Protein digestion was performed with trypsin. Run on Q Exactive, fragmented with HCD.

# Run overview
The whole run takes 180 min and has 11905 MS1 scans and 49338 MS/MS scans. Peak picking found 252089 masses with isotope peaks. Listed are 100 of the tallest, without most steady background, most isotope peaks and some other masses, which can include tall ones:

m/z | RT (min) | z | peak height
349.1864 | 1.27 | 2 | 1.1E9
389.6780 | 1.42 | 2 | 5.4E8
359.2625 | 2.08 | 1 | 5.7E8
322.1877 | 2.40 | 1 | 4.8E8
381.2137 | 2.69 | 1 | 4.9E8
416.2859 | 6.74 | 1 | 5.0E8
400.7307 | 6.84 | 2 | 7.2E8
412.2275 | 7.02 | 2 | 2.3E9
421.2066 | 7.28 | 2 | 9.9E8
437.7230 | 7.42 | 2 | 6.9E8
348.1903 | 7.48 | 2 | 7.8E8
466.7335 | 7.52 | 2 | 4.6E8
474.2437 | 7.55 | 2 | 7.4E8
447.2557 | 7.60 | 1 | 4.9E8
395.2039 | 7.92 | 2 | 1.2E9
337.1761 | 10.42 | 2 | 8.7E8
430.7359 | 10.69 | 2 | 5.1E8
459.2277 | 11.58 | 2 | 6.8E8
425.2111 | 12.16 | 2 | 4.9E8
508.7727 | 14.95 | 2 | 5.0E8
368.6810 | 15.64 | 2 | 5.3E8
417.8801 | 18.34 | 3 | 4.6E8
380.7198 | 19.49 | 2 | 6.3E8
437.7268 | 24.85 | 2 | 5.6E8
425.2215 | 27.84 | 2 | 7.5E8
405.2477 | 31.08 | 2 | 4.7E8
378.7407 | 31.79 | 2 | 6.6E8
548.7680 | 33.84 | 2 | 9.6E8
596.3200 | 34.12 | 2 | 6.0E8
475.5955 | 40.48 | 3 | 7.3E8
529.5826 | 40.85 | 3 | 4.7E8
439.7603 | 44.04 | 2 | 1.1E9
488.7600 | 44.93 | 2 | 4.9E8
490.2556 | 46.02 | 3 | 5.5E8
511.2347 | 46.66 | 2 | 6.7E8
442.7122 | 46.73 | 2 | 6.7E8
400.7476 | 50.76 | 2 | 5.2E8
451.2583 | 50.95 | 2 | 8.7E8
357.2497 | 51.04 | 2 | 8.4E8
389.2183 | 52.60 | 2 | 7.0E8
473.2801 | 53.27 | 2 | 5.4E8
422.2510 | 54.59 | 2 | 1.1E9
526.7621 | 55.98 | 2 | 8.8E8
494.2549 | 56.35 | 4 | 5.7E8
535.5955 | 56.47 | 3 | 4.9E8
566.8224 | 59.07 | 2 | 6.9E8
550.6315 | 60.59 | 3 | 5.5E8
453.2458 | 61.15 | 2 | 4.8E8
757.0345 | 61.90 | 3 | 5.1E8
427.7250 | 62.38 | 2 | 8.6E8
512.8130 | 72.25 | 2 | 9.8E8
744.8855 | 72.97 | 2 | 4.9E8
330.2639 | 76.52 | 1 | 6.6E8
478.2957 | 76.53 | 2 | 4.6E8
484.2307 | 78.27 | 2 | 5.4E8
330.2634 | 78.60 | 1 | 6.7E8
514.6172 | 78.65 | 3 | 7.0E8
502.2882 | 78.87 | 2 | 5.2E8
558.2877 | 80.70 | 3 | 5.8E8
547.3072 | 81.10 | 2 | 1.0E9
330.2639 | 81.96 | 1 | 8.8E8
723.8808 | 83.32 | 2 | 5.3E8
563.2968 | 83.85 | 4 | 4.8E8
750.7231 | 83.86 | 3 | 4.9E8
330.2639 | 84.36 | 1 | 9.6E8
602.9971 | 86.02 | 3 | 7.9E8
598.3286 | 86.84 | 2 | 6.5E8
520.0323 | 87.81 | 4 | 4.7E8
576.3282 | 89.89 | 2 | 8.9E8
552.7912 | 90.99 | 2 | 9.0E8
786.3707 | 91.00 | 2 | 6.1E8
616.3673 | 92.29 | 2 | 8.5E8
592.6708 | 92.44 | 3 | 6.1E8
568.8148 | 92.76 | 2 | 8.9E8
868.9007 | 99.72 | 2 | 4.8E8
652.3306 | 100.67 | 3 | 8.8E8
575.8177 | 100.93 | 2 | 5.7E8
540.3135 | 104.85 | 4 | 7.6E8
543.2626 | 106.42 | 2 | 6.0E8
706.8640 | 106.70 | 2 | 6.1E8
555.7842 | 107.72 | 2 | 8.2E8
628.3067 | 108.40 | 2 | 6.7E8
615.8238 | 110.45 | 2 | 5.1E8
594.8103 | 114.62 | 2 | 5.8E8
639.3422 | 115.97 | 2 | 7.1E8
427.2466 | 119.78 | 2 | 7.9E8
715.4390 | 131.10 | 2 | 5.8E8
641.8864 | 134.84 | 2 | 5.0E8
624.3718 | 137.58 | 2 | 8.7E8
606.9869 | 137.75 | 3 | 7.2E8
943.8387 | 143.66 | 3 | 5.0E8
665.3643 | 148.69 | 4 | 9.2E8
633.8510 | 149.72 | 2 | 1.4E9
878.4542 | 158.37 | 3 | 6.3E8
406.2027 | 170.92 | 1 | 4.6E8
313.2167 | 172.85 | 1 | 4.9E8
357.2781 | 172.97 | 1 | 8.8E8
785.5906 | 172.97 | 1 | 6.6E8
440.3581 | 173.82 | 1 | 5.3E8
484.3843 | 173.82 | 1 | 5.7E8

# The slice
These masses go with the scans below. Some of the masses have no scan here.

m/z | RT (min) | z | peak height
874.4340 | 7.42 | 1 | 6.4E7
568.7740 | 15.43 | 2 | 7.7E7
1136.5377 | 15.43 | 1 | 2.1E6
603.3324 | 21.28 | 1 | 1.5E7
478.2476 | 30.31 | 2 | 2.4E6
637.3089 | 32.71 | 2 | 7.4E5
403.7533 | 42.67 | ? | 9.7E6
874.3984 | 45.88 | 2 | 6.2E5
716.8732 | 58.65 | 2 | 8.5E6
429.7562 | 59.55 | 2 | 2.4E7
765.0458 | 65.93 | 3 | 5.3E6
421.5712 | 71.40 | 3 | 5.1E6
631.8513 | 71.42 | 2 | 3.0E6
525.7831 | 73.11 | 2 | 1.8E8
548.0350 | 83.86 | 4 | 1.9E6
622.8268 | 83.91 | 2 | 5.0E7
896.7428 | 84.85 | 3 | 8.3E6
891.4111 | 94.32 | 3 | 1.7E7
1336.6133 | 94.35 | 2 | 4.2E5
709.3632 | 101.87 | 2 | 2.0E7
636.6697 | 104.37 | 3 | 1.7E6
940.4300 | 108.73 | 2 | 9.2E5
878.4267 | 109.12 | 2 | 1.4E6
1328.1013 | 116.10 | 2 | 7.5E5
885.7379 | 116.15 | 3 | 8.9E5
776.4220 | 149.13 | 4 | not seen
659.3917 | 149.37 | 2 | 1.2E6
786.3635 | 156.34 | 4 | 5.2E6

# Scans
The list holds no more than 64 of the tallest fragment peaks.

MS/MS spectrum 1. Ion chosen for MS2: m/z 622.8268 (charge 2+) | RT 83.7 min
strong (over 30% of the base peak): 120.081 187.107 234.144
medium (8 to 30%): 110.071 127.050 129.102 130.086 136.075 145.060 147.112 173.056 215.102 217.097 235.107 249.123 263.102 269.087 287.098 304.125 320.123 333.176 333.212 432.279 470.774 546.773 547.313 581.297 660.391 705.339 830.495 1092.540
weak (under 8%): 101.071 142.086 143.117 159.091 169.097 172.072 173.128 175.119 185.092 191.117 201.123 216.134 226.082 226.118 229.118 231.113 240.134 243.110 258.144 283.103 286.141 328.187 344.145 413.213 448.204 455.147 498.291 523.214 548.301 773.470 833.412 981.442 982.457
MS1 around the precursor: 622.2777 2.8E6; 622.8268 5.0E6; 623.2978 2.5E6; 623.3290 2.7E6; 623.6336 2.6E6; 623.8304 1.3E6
Peak annotations: 147.11 [y1 +K]; 234.14 [y2 +S]; 333.21 [y3 +V]; 432.28 [y4 +V]; 660.39 [y6 +LD]; 773.47 [y7 +L]; 830.50 [y8 +G]; 173.06 [b2 +DG]; 287.10 [b3 +N]; 129.10 [y1-H2O]; 130.09 [y1-NH3]; 216.13 [y2-H2O]; 470.77 [y9-H2O 2+]; 269.09 [b3-H2O]; 455.15 [b5-NH3]; 145.06 [a2]; 328.19 [int. LDV]; 413.21 [int. NQGL]; 101.07 [imm. Q]
Candidates, best first: {"DGNQGLLDVVSK": "99%"}

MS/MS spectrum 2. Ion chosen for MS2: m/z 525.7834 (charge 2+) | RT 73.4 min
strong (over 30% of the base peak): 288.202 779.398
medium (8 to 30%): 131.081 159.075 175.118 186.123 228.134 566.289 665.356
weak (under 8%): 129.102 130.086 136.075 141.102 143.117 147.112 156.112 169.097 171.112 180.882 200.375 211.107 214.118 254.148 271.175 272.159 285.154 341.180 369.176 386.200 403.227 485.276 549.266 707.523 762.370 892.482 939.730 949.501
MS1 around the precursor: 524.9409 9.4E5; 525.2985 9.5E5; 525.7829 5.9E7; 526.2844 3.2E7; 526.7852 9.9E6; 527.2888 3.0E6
Peak annotations: 175.12 [y1 +R]; 288.20 [y2 +I]; 403.23 [y3 +D]; 566.29 [y4 +Y]; 665.36 [y5 +V]; 779.40 [y6 +N]; 892.48 [y7 +L]; 949.50 [y8 +G]; 159.08 [b2 +TG]; 272.16 [b3 +L]; 386.20 [b4 +N]; 271.18 [y2-NH3]; 549.27 [y4-NH3]; 762.37 [y6-NH3]; 254.15 [b3-H2O]; 369.18 [b4-NH3]; 131.08 [a2]; 143.12 [int. GL-CO]; 171.11 [int. GL]; 186.12 [int. NV-CO]; 214.12 [int. NV]; 228.13 [int. LN]; 285.15 [int. GLN]; 136.08 [imm. Y]
Candidates, best first: {"TGLNVYDIR": "99%"}

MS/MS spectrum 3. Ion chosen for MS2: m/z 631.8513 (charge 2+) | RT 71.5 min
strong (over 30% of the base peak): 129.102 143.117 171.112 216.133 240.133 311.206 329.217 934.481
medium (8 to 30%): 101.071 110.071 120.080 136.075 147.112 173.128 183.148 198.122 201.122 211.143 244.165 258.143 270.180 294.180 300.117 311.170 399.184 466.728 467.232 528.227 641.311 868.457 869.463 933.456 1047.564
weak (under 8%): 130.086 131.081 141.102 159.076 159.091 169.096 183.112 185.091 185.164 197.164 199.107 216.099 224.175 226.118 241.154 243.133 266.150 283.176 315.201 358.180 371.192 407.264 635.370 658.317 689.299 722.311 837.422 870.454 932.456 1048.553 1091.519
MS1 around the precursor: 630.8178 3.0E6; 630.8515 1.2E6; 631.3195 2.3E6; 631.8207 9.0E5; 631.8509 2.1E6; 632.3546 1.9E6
Peak annotations: 147.11 [y1 +K]; 294.18 [y2 +F]; 407.26 [y3 +I]; 635.37 [y5 +VE]; 837.42 [y7 +SD]; 934.48 [y8 +P]; 1047.56 [y9 +L]; 216.13 [b2 +SK]; 329.22 [b3 +L]; 129.10 [y1-H2O]; 130.09 [y1-NH3]; 198.12 [b2-H2O]; 199.11 [b2-NH3]; 311.21 [b3-H2O]; 300.12 [int. PSD]; 399.18 [int. PSDV]; 528.23 [int. PSDVE]; 641.31 [int. PSDVEI]; 120.08 [imm. F]
Candidates, best first: {"SKLPSDVEIFK": "99%"}

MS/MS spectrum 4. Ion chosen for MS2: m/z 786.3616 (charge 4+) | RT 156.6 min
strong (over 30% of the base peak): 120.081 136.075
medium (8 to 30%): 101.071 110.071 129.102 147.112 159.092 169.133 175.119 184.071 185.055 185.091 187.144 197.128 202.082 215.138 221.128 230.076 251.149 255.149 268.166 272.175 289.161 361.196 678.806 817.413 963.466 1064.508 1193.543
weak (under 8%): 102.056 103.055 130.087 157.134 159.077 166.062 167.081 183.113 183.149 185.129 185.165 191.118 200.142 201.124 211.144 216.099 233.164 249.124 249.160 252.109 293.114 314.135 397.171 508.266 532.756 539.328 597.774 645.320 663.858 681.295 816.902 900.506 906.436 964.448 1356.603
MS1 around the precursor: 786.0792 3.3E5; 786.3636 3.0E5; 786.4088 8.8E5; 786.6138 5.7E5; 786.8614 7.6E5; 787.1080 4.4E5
Peak annotations: 175.12 [y1 +R]; 361.20 [y2 +W]; 508.27 [y3 +F]; 645.32 [y4 +H]; 906.44 [y6 +FN]; 963.47 [y7 +G]; 1064.51 [y8 +T]; 532.76 [y8 2+]; 1193.54 [y9 +E]; 1356.60 [y10 +Y]; 678.81 [y10 2+]; 230.08 [b2 +ND]; 202.08 [a2]; 157.13 [int. LA-CO]; 159.08 [int. AS]; 185.13 [int. LA]; 187.14 [int. TL-CO]; 197.13 [int. TL-H2O]; 215.14 [int. TL]; 221.13 [int. TF-CO]; 249.12 [int. TF]; 251.15 [int. HL]; 252.11 [int. NH]; 293.11 [int. YE]; 102.06 [imm. E]; 110.07 [imm. H]; 120.08 [imm. F]; 136.08 [imm. Y]; 159.09 [imm. W]
Candidates, best first: {"NDDDLGGHLATFASSATLYETGFNHFWR": "90%"}

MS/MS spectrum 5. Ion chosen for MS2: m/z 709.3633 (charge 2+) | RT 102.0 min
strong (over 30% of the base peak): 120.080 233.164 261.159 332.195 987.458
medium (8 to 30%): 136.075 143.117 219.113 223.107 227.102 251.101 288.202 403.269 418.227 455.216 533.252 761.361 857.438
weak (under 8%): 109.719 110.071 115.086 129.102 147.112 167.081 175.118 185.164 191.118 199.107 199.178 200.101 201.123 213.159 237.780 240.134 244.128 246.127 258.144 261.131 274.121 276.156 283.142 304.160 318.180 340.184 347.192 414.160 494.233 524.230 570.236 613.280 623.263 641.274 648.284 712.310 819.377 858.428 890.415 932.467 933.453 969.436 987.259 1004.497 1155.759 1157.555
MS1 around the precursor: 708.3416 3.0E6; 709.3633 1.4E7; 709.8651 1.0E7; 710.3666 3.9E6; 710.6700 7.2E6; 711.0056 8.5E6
Peak annotations: 147.11 [y1 +K]; 276.16 [y2 +E]; 347.19 [y3 +A]; 418.23 [y4 +A]; 533.25 [y5 +D]; 648.28 [y6 +D]; 761.36 [y7 +L]; 890.42 [y8 +E]; 987.46 [y9 +P]; 494.23 [y9 2+]; 1157.56 [y11 +AV]; 261.16 [b2 +IF]; 332.20 [b3 +A]; 129.10 [y1-H2O]; 258.14 [y2-H2O]; 969.44 [y9-H2O]; 233.16 [a2]; 191.12 [int. FA-CO]; 199.11 [int. PE-CO]; 219.11 [int. FA]; 227.10 [int. PE]; 318.18 [int. FAV]; 340.18 [int. PEL]; 570.24 [int. PELDD]; 641.27 [int. PELDDA]; 120.08 [imm. F]
Candidates, best first: {"IFAVPELDDAAEK": "99%"}

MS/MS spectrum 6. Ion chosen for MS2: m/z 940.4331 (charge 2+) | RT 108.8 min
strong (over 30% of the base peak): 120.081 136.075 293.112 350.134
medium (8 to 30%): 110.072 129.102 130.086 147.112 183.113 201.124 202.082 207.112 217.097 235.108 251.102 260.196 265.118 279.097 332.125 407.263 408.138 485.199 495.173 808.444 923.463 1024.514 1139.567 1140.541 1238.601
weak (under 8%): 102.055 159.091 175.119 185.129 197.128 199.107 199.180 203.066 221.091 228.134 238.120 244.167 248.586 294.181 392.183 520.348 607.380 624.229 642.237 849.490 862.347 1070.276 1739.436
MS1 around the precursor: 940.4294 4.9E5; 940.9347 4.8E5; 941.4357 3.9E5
Peak annotations: 147.11 [y1 +K]; 260.20 [y2 +L]; 407.26 [y3 +F]; 520.35 [y4 +I]; 607.38 [y5 +S]; 1139.57 [y10]; 235.11 [b2 +FS]; 350.13 [b3 +D]; 642.24 [b5 +YE]; 129.10 [y1-H2O]; 130.09 [y1-NH3]; 217.10 [b2-H2O]; 332.13 [b3-H2O]; 624.23 [b5-H2O]; 207.11 [a2]; 183.11 [int. SI-H2O]; 201.12 [int. SI]; 202.08 [int. SN]; 203.07 [int. SD]; 251.10 [int. DY-CO]; 265.12 [int. YE-CO]; 279.10 [int. DY]; 293.11 [int. YE]; 392.18 [int. YEV]; 408.14 [int. DYE]; 495.17 [int. SDYE]; 102.06 [imm. E]; 120.08 [imm. F]; 136.08 [imm. Y]
Candidates, best first: {"FSDYEVDTDSNSIFLK": "99%"}

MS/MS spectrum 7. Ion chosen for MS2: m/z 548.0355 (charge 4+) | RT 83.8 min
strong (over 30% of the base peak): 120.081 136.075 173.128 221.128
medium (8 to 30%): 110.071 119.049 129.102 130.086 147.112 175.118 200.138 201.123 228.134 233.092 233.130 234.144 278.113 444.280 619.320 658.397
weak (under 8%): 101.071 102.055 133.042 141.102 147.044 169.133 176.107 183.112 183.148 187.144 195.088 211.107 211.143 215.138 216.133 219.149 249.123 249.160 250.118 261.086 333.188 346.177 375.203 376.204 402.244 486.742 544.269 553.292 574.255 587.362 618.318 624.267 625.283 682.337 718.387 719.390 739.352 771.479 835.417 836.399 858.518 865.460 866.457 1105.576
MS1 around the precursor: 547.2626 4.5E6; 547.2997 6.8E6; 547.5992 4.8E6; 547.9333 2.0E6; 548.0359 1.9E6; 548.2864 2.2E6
Peak annotations: 175.12 [y1 +R]; 402.24 [y3 +NL]; 587.36 [y4 +K[+57.0215]]; 658.40 [y5 +A]; 771.48 [y6 +I]; 858.52 [y7 +S]; 1105.58 [y9 +SC[+57.0215]]; 553.29 [y9 2+]; 249.12 [b2 +TF]; 739.35 [b7-H2O]; 221.13 [a2]; 110.07 [imm. H]; 120.08 [imm. F]; 133.04 [imm. C(cam)]
Candidates, best first: {"TFVGHTNDVLSC[+57.0215]SIAK[+57.0215]NLR": "40%", "something else": "60%"}

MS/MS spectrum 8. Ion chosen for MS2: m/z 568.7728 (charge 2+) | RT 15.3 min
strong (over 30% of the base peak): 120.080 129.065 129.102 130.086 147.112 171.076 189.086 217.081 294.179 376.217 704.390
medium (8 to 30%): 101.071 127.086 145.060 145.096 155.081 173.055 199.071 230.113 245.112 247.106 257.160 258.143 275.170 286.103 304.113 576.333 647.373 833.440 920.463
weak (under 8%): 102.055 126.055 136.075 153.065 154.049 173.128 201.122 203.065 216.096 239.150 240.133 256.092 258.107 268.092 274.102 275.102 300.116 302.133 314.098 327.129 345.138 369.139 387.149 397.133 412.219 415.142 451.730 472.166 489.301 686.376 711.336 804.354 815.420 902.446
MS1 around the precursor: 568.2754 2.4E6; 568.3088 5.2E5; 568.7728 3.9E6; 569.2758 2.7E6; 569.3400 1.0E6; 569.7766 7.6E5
Peak annotations: 147.11 [y1 +K]; 275.17 [y2 +Q]; 376.22 [y3 +T]; 489.30 [y4 +L]; 576.33 [y5 +S]; 647.37 [y6 +A]; 704.39 [y7 +G]; 833.44 [y8 +E]; 920.46 [y9 +S]; 217.08 [b2 +TD]; 304.11 [b3 +S]; 129.10 [y1-H2O]; 130.09 [y1-NH3]; 257.16 [y2-H2O]; 258.14 [y2-NH3]; 686.38 [y7-H2O]; 815.42 [y8-H2O]; 902.45 [y9-H2O]; 451.73 [y9-H2O 2+]; 199.07 [b2-H2O]; 286.10 [b3-H2O]; 415.14 [b4-H2O]; 472.17 [b5-H2O]; 189.09 [a2]; 129.07 [int. GA]; 173.13 [int. SL-CO]; 201.12 [int. SL]; 203.07 [int. DS]; 216.10 [int. GAS]; 230.11 [int. TQ]; 256.09 [int. SEG-H2O]; 258.11 [int. EGA]; 274.10 [int. SEG]; 345.14 [int. SEGA]; 101.07 [imm. Q]; 102.06 [imm. E]
Candidates, best first: {"TDSEGASLTQK": "99%"}

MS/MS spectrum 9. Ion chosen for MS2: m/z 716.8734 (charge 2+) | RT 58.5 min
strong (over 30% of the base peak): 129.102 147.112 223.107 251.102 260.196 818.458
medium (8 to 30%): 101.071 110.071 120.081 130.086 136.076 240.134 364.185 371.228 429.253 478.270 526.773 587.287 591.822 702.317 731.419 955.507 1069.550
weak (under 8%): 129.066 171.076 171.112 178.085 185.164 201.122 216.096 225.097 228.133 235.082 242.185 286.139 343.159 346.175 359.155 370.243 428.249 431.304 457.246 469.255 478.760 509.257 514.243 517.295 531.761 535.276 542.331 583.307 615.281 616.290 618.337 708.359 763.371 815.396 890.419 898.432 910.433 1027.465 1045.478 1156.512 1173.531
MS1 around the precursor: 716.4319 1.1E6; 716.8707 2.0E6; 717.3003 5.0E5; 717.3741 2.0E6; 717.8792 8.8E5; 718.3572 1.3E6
Peak annotations: 147.11 [y1 +K]; 260.20 [y2 +L]; 517.30 [y4 +EQ]; 618.34 [y5 +T]; 731.42 [y6 +L]; 818.46 [y7 +S]; 955.51 [y8 +H]; 478.27 [y8 2+]; 1069.55 [y9 +N]; 535.28 [y9 2+]; 591.82 [y10 2+ +L]; 251.10 [b2 +SY]; 364.19 [b3 +L]; 615.28 [b5 +NH]; 702.32 [b6 +S]; 815.40 [b7 +L]; 1045.48 [b9 +TE]; 1173.53 [b10 +Q]; 587.29 [b10 2+]; 129.10 [y1-H2O]; 130.09 [y1-NH3]; 242.19 [y2-H2O]; 370.24 [y3-H2O]; 371.23 [y3-NH3]; 469.26 [y8-H2O 2+]; 526.77 [y9-NH3 2+]; 583.31 [y10-NH3 2+]; 346.18 [b3-H2O]; 898.43 [b8-H2O]; 1027.47 [b9-H2O]; 514.24 [b9-H2O 2+]; 1156.51 [b10-NH3]; 223.11 [a2]; 708.36 [precursor-NH3 2+]; 201.12 [int. SL]; 225.10 [int. HS]; 228.13 [int. LN]; 359.16 [int. TEQ]; 101.07 [imm. Q]; 110.07 [imm. H]; 136.08 [imm. Y]
Candidates, best first: {"SYLNHSLTEQLK": "99%"}

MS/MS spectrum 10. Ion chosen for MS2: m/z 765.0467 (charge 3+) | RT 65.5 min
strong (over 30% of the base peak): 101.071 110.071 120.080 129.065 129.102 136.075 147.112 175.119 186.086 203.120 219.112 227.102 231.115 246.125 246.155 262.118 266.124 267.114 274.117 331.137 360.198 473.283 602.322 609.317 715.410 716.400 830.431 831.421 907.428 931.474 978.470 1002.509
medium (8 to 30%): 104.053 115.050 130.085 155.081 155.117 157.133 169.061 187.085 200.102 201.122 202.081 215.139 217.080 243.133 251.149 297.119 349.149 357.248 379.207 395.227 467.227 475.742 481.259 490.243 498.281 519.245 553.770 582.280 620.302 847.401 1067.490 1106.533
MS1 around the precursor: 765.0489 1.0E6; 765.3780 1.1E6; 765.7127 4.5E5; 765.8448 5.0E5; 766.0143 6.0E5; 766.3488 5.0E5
Peak annotations: 175.12 [y1 +R]; 246.16 [y2 +A]; 360.20 [y3 +N]; 473.28 [y4 +I]; 602.32 [y5 +E]; 715.41 [y6 +I]; 830.43 [y7 +D]; 931.47 [y8 +T]; 1002.51 [y9 +A]; 231.12 [b2 +VM]; 481.26 [b4 +IH]; 609.32 [b5 +Q]; 907.43 [b9]; 978.47 [b10 +A]; 1106.53 [b11 +Q]; 553.77 [b11 2+]; 582.28 [b12 2+ +G]; 203.12 [a2]; 115.05 [int. GG]; 129.07 [int. GA]; 186.09 [int. QG]; 200.10 [int. AQ]; 202.08 [int. SGG]; 215.14 [int. IE-CO]; 217.08 [int. TD]; 243.13 [int. IE]; 251.15 [int. IH]; 266.12 [int. HQ]; 379.21 [int. IHQ]; 101.07 [imm. Q]; 104.05 [imm. M]; 110.07 [imm. H]
Candidates, best first: {"VMIHQPSGGAQGQATDIEINAR": "99%"}

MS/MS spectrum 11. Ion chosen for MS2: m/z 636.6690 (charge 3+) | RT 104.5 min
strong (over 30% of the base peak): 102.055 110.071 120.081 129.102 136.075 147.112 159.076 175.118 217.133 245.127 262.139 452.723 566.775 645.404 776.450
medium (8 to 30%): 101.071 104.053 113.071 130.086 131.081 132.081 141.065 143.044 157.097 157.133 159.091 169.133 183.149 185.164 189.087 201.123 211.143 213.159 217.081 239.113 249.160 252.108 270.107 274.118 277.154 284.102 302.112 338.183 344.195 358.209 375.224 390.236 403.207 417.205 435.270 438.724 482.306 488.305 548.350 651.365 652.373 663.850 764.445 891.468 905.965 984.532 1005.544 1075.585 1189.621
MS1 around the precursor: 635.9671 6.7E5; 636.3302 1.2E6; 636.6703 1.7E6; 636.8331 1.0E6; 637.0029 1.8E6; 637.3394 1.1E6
Peak annotations: 175.12 [y1 +R]; 435.27 [y3 +FL]; 548.35 [y4 +L]; 645.40 [y5 +P]; 776.45 [y6 +M]; 891.47 [y7 +D]; 1075.59 [y9 +AL]; 1189.62 [y10 +N]; 663.85 [y11 2+ +H]; 905.97 [y15 2+]; 245.13 [b2 +PF]; 344.20 [b3 +V]; 417.21 [b7 2+]; 452.72 [b8 2+ +A]; 566.78 [b10 2+ +LD]; 217.13 [a2]; 183.15 [int. PL-CO]; 201.12 [int. VT]; 211.14 [int. PL]; 239.11 [int. TH]; 252.11 [int. HN]; 358.21 [int. PLF]; 104.05 [imm. M]; 110.07 [imm. H]; 120.08 [imm. F]
Candidates, best first: {"PFVTHHNALDMPLFLR": "99%"}

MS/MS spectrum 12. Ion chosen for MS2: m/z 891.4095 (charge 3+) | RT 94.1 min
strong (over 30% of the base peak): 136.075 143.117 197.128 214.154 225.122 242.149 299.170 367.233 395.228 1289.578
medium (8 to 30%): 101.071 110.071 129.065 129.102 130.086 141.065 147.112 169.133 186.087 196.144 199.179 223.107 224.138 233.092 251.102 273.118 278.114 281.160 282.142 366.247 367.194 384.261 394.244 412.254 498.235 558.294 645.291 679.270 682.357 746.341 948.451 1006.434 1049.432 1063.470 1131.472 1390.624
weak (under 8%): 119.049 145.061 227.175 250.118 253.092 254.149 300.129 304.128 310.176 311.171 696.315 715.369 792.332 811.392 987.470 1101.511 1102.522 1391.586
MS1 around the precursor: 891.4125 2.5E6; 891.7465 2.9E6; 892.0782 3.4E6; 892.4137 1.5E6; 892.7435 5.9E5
Peak annotations: 147.11 [y1 +K]; 310.18 [y2 +Y]; 367.19 [y3 +G]; 498.24 [y4 +M]; 682.36 [y6 +AL]; 811.39 [y7 +E]; 948.45 [y8 +H]; 1289.58 [y11 +PED]; 645.29 [y11 2+]; 1390.62 [y12 +T]; 242.15 [b2 +QL]; 299.17 [b3 +G]; 412.25 [b4 +I]; 129.10 [y1-H2O]; 130.09 [y1-NH3]; 224.14 [b2-H2O]; 225.12 [b2-NH3]; 281.16 [b3-H2O]; 282.14 [b3-NH3]; 394.24 [b4-H2O]; 395.23 [b4-NH3]; 558.29 [b5-NH3]; 715.37 [b7-H2O]; 1102.52 [b11-NH3]; 101.07 [a1]; 214.15 [a2]; 384.26 [a4]; 145.06 [int. SG]; 186.09 [int. GQ]; 223.11 [int. YS-CO]; 233.09 [int. YS-H2O]; 250.12 [int. NY-CO]; 251.10 [int. YS]; 253.09 [int. DH]; 273.12 [int. SGQ]; 278.11 [int. NY]; 300.13 [int. GQN]; 110.07 [imm. H]; 136.08 [imm. Y]
Candidates, best first: {"QLGIYSASGQNYTPEDHEALMGYK": "99%"}

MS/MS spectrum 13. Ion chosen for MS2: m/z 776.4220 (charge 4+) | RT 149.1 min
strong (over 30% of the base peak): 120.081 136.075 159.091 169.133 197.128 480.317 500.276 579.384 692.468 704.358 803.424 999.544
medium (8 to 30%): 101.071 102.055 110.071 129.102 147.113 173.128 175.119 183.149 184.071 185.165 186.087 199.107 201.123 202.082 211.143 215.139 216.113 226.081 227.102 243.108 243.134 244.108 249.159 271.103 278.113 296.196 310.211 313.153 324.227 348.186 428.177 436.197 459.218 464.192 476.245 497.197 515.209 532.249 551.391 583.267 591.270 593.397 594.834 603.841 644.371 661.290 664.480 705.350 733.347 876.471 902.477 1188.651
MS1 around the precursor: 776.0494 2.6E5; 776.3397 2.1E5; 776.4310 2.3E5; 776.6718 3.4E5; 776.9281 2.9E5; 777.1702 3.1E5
Peak annotations: 147.11 [y1 +K]; 348.19 [y3 +NS]; 476.25 [y4 +Q]; 591.27 [y5 +D]; 704.36 [y6 +L]; 803.42 [y7 +V]; 999.54 [y9 +PV]; 500.28 [y9 2+]; 197.13 [b2 +VP]; 310.21 [b3 +L]; 480.32 [b5 +LG]; 579.38 [b6 +V]; 692.47 [b7 +I]; 129.10 [y1-H2O]; 459.22 [y4-NH3]; 1188.65 [b12-H2O]; 169.13 [a2]; 551.39 [a6]; 183.15 [int. PL-CO]; 184.07 [int. SN-H2O]; 186.09 [int. QG]; 199.11 [int. PE-CO]; 202.08 [int. SN]; 211.14 [int. PL]; 215.14 [int. LE-CO]; 227.10 [int. PE]; 243.11 [int. NQ]; 243.13 [int. LE]; 296.20 [int. VPV]; 324.23 [int. PLL]; 428.18 [int. PESN]; 515.21 [int. PESNS]; 593.40 [int. PLLGVI]; 101.07 [imm. Q]; 102.06 [imm. E]
Candidates, best first: {"VPLLGVIPESNSVLEASNQGVPVVLDQNSK": "90%"}

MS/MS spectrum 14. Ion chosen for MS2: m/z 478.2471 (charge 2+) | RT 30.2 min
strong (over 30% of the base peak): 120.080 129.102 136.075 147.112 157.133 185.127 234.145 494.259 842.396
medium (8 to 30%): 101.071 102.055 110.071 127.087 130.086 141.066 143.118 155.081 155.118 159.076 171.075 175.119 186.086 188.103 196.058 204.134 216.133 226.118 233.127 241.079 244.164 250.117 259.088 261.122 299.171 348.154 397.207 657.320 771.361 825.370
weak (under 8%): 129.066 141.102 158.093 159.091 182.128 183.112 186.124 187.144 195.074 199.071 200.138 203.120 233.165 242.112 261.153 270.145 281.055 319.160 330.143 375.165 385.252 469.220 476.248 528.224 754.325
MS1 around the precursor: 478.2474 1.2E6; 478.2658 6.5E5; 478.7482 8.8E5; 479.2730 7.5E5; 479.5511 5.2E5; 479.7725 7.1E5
Peak annotations: 147.11 [y1 +K]; 234.15 [y2 +S]; 397.21 [y3 +Y]; 494.26 [y4 +P]; 657.32 [y5 +Y]; 771.36 [y6 +N]; 842.40 [y7 +A]; 185.13 [b2 +IA]; 299.17 [b3 +N]; 129.10 [y1-H2O]; 130.09 [y1-NH3]; 216.13 [y2-H2O]; 476.25 [y4-H2O]; 825.37 [y7-NH3]; 157.13 [a2]; 158.09 [int. AN-CO]; 186.09 [int. AN]; 233.13 [int. YP-CO]; 261.12 [int. YP]; 330.14 [int. PYS-H2O]; 348.15 [int. PYS]; 375.17 [int. NYP]; 136.08 [imm. Y]
Candidates, best first: {"IANYPYSK": "99%"}

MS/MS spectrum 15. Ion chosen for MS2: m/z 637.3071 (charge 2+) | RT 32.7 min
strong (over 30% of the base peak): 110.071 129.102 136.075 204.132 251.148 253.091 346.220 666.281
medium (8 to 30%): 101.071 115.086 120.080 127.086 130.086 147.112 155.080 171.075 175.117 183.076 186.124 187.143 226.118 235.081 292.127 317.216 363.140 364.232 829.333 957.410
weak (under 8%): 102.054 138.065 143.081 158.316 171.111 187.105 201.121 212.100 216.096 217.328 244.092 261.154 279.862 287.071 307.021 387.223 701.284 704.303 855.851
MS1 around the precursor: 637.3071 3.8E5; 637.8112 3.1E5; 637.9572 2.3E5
Peak annotations: 147.11 [y1 +K]; 204.13 [y2 +G]; 317.22 [y3 +L]; 253.09 [b2 +HD]; 666.28 [b6]; 829.33 [b7 +Y]; 129.10 [y1-H2O]; 130.09 [y1-NH3]; 186.12 [y2-H2O]; 187.11 [y2-NH3]; 235.08 [b2-H2O]; 363.14 [b3-H2O]; 171.11 [int. LG]; 216.10 [int. DQ-CO]; 244.09 [int. DQ]; 292.13 [int. YQ]; 101.07 [imm. Q]; 102.05 [imm. E]; 110.07 [imm. H]; 136.08 [imm. Y]
Candidates, best first: {"HDQEGVYQLGK": "90%"}

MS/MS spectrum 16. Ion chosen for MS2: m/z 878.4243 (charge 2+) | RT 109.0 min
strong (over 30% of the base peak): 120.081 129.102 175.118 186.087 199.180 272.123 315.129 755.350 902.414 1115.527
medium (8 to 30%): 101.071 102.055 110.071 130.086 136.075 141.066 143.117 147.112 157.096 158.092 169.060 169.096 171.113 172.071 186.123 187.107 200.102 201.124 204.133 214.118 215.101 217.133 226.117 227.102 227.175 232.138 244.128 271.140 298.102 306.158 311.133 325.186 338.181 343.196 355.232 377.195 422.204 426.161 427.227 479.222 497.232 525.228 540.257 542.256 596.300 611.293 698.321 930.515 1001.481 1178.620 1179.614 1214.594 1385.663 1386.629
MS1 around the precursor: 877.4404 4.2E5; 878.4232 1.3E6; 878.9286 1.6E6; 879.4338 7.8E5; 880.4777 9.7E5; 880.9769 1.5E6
Peak annotations: 175.12 [y1 +R]; 306.16 [y2 +M]; 377.20 [y3 +A]; 540.26 [y4 +Y]; 611.29 [y5 +A]; 698.32 [y6 +S]; 755.35 [y7 +G]; 902.41 [y8 +F]; 1001.48 [y9 +V]; 1115.53 [y10 +N]; 1214.59 [y11 +V]; 1385.66 [y13 +GN]; 215.10 [b2 +VD]; 272.12 [b3 +G]; 542.26 [b6 +VGN]; 158.09 [y1-NH3]; 525.23 [b6-NH3]; 187.11 [a2]; 244.13 [a3]; 129.10 [int. GV-CO]; 157.10 [int. GV]; 172.07 [int. GN]; 186.12 [int. NV-CO]; 214.12 [int. NV]; 271.14 [int. VGN]; 427.23 [int. NVNV]; 120.08 [imm. F]; 136.08 [imm. Y]
Candidates, best first: {"VDGVGNVNVFGSAYAMR": "99%"}

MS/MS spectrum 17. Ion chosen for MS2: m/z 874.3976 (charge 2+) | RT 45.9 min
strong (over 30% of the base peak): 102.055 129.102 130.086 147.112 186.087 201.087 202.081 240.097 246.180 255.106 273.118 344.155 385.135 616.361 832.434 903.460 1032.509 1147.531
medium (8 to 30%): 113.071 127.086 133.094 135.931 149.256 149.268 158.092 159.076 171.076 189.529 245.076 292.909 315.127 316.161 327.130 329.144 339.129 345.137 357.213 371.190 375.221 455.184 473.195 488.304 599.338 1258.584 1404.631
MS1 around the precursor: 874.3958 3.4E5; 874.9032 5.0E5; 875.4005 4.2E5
Peak annotations: 147.11 [y1 +K]; 246.18 [y2 +V]; 375.22 [y3 +E]; 488.30 [y4 +L]; 616.36 [y5 +Q]; 832.43 [y7 +SE]; 903.46 [y8 +A]; 1032.51 [y9 +E]; 1147.53 [y10 +D]; 1404.63 [y12 +EQ]; 159.08 [b2 +AS]; 273.12 [b3 +N]; 344.16 [b4 +A]; 473.20 [b5 +E]; 129.10 [y1-H2O]; 130.09 [y1-NH3]; 357.21 [y3-H2O]; 599.34 [y5-NH3]; 1258.58 [y11-NH3]; 255.11 [b3-H2O]; 327.13 [b4-NH3]; 455.18 [b5-H2O]; 316.16 [a4]; 158.09 [int. NA-CO]; 186.09 [int. NA]; 201.09 [int. AE]; 202.08 [int. SN]; 245.08 [int. DE]; 315.13 [int. NAE]; 329.14 [int. AEQ]; 345.14 [int. SEQ]; 371.19 [int. EQL]; 102.06 [imm. E]
Candidates, best first: {"ASNAEQDEASEQLEVK": "99%"}

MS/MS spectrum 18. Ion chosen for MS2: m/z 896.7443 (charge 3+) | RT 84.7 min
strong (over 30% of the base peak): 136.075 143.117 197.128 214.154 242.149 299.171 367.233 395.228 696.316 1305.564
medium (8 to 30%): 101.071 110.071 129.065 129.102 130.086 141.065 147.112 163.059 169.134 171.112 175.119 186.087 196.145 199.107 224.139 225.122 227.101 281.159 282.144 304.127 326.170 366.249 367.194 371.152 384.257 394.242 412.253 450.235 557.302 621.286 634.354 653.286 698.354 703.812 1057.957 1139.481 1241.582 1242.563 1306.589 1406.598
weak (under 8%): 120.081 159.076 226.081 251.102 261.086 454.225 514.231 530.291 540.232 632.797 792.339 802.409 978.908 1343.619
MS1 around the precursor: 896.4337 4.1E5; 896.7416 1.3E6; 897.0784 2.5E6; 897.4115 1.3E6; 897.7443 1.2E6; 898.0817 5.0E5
Compared with scan 12, this peptide measures about 16.00 Da heavier. Recurring here: scan 12's b2, b3, b4, y1 and y3. Shifted by that mass, divided by the ion's charge: that scan's y4 to 514.23, y6 to 698.35, y11 to 1305.56, y11 2+ to 653.29, y12 to 1406.60.
Peak annotations: 147.11 [y1 +K]; 367.19 [y3 +GY]; 514.23 [y4 +M[+15.9949]]; 698.35 [y6 +AL]; 540.23 [y9 2+ +DHE]; 1305.56 [y11 +PE]; 653.29 [y11 2+]; 1406.60 [y12 +T]; 703.81 [y12 2+]; 242.15 [b2 +QL]; 299.17 [b3 +G]; 412.25 [b4 +I]; 129.10 [y1-H2O]; 130.09 [y1-NH3]; 450.24 [y4-CH4SO]; 634.35 [y6-CH4SO]; 621.29 [y11-CH4SO 2+]; 224.14 [b2-H2O]; 225.12 [b2-NH3]; 281.16 [b3-H2O]; 282.14 [b3-NH3]; 394.24 [b4-H2O]; 395.23 [b4-NH3]; 557.30 [b5-H2O]; 802.41 [b8-H2O]; 101.07 [a1]; 214.15 [a2]; 384.26 [a4]; 141.07 [int. SA-H2O]; 143.12 [int. LG-CO]; 159.08 [int. SA]; 171.11 [int. LG]; 186.09 [int. GQ]; 199.11 [int. TP]; 227.10 [int. PE]; 251.10 [int. YS]; 110.07 [imm. H]; 136.08 [imm. Y]
Candidates, best first: {"QLGIYSASGQNYTPEDHEALM[+15.9949]GYK": "90%"}

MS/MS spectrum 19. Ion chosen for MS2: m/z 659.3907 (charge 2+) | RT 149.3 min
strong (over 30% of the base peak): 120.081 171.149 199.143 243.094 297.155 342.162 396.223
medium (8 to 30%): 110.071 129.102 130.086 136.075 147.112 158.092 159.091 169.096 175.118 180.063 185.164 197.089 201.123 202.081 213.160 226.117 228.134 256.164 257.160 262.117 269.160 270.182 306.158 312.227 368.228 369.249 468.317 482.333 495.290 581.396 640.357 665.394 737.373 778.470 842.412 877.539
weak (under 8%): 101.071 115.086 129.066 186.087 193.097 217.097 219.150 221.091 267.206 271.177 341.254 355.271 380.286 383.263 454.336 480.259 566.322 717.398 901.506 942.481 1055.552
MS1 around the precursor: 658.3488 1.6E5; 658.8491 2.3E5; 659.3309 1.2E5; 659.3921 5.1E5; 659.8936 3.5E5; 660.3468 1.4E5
Peak annotations: none made
Candidates, best first: not identified

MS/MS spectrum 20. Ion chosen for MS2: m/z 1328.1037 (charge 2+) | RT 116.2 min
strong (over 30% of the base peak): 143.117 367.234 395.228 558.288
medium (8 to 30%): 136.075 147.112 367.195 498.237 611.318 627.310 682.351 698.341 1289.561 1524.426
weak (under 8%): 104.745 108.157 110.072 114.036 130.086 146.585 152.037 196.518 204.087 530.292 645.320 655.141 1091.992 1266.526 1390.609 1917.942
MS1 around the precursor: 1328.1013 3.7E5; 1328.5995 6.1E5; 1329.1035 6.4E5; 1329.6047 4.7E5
Relative to scan 12, the neutral mass is about 17.01 Da lighter. Shared peaks include that scan's y1, y3, y4, y6, y11 and y12.
Peak annotations: 147.11 [y1 +K]; 367.20 [y3 +GY]; 498.24 [y4 +M]; 611.32 [y5 +L]; 682.35 [y6 +A]; 1289.56 [y11]; 1390.61 [y12 +T]; 395.23 [b4]; 558.29 [b5 +Y]; 645.32 [b6 +S]; 130.09 [y1-NH3]; 627.31 [b6-H2O]; 698.34 [b7-H2O]; 367.23 [a4]; 530.29 [a5]; 110.07 [imm. H]; 136.08 [imm. Y]
Candidates, best first: {"[-17.0265]-QLGIYSASGQNYTPEDHEALMGYK": "90%"}

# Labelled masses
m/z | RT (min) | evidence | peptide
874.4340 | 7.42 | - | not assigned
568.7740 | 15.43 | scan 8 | TDSEGASLTQK
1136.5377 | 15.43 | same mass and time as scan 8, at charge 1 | TDSEGASLTQK
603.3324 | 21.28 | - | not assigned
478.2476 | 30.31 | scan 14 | IANYPYSK
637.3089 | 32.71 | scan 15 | HDQEGVYQLGK
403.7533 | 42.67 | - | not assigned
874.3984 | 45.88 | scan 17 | ASNAEQDEASEQLEVK
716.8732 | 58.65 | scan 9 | SYLNHSLTEQLK
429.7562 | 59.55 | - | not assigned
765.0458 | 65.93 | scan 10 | VMIHQPSGGAQGQATDIEINAR
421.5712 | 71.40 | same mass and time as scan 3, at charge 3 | SKLPSDVEIFK
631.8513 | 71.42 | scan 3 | SKLPSDVEIFK
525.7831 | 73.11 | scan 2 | TGLNVYDIR
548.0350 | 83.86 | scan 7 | TFVGHTNDVLSC[+57.0215]SIAK[+57.0215]NLR (only a guess)
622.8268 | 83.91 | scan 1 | DGNQGLLDVVSK
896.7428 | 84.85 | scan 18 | QLGIYSASGQNYTPEDHEALM[+15.9949]GYK
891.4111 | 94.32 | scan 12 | QLGIYSASGQNYTPEDHEALMGYK
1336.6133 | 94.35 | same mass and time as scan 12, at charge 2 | QLGIYSASGQNYTPEDHEALMGYK
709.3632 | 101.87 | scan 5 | IFAVPELDDAAEK
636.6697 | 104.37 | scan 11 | PFVTHHNALDMPLFLR
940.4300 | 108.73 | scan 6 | FSDYEVDTDSNSIFLK
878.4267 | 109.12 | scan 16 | VDGVGNVNVFGSAYAMR
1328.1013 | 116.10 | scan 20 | [-17.0265]-QLGIYSASGQNYTPEDHEALMGYK
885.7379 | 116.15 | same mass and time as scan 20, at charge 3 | [-17.0265]-QLGIYSASGQNYTPEDHEALMGYK
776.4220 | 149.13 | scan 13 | VPLLGVIPESNSVLEASNQGVPVVLDQNSK
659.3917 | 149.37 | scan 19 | not assigned
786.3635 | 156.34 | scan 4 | NDDDLGGHLATFASSATLYETGFNHFWR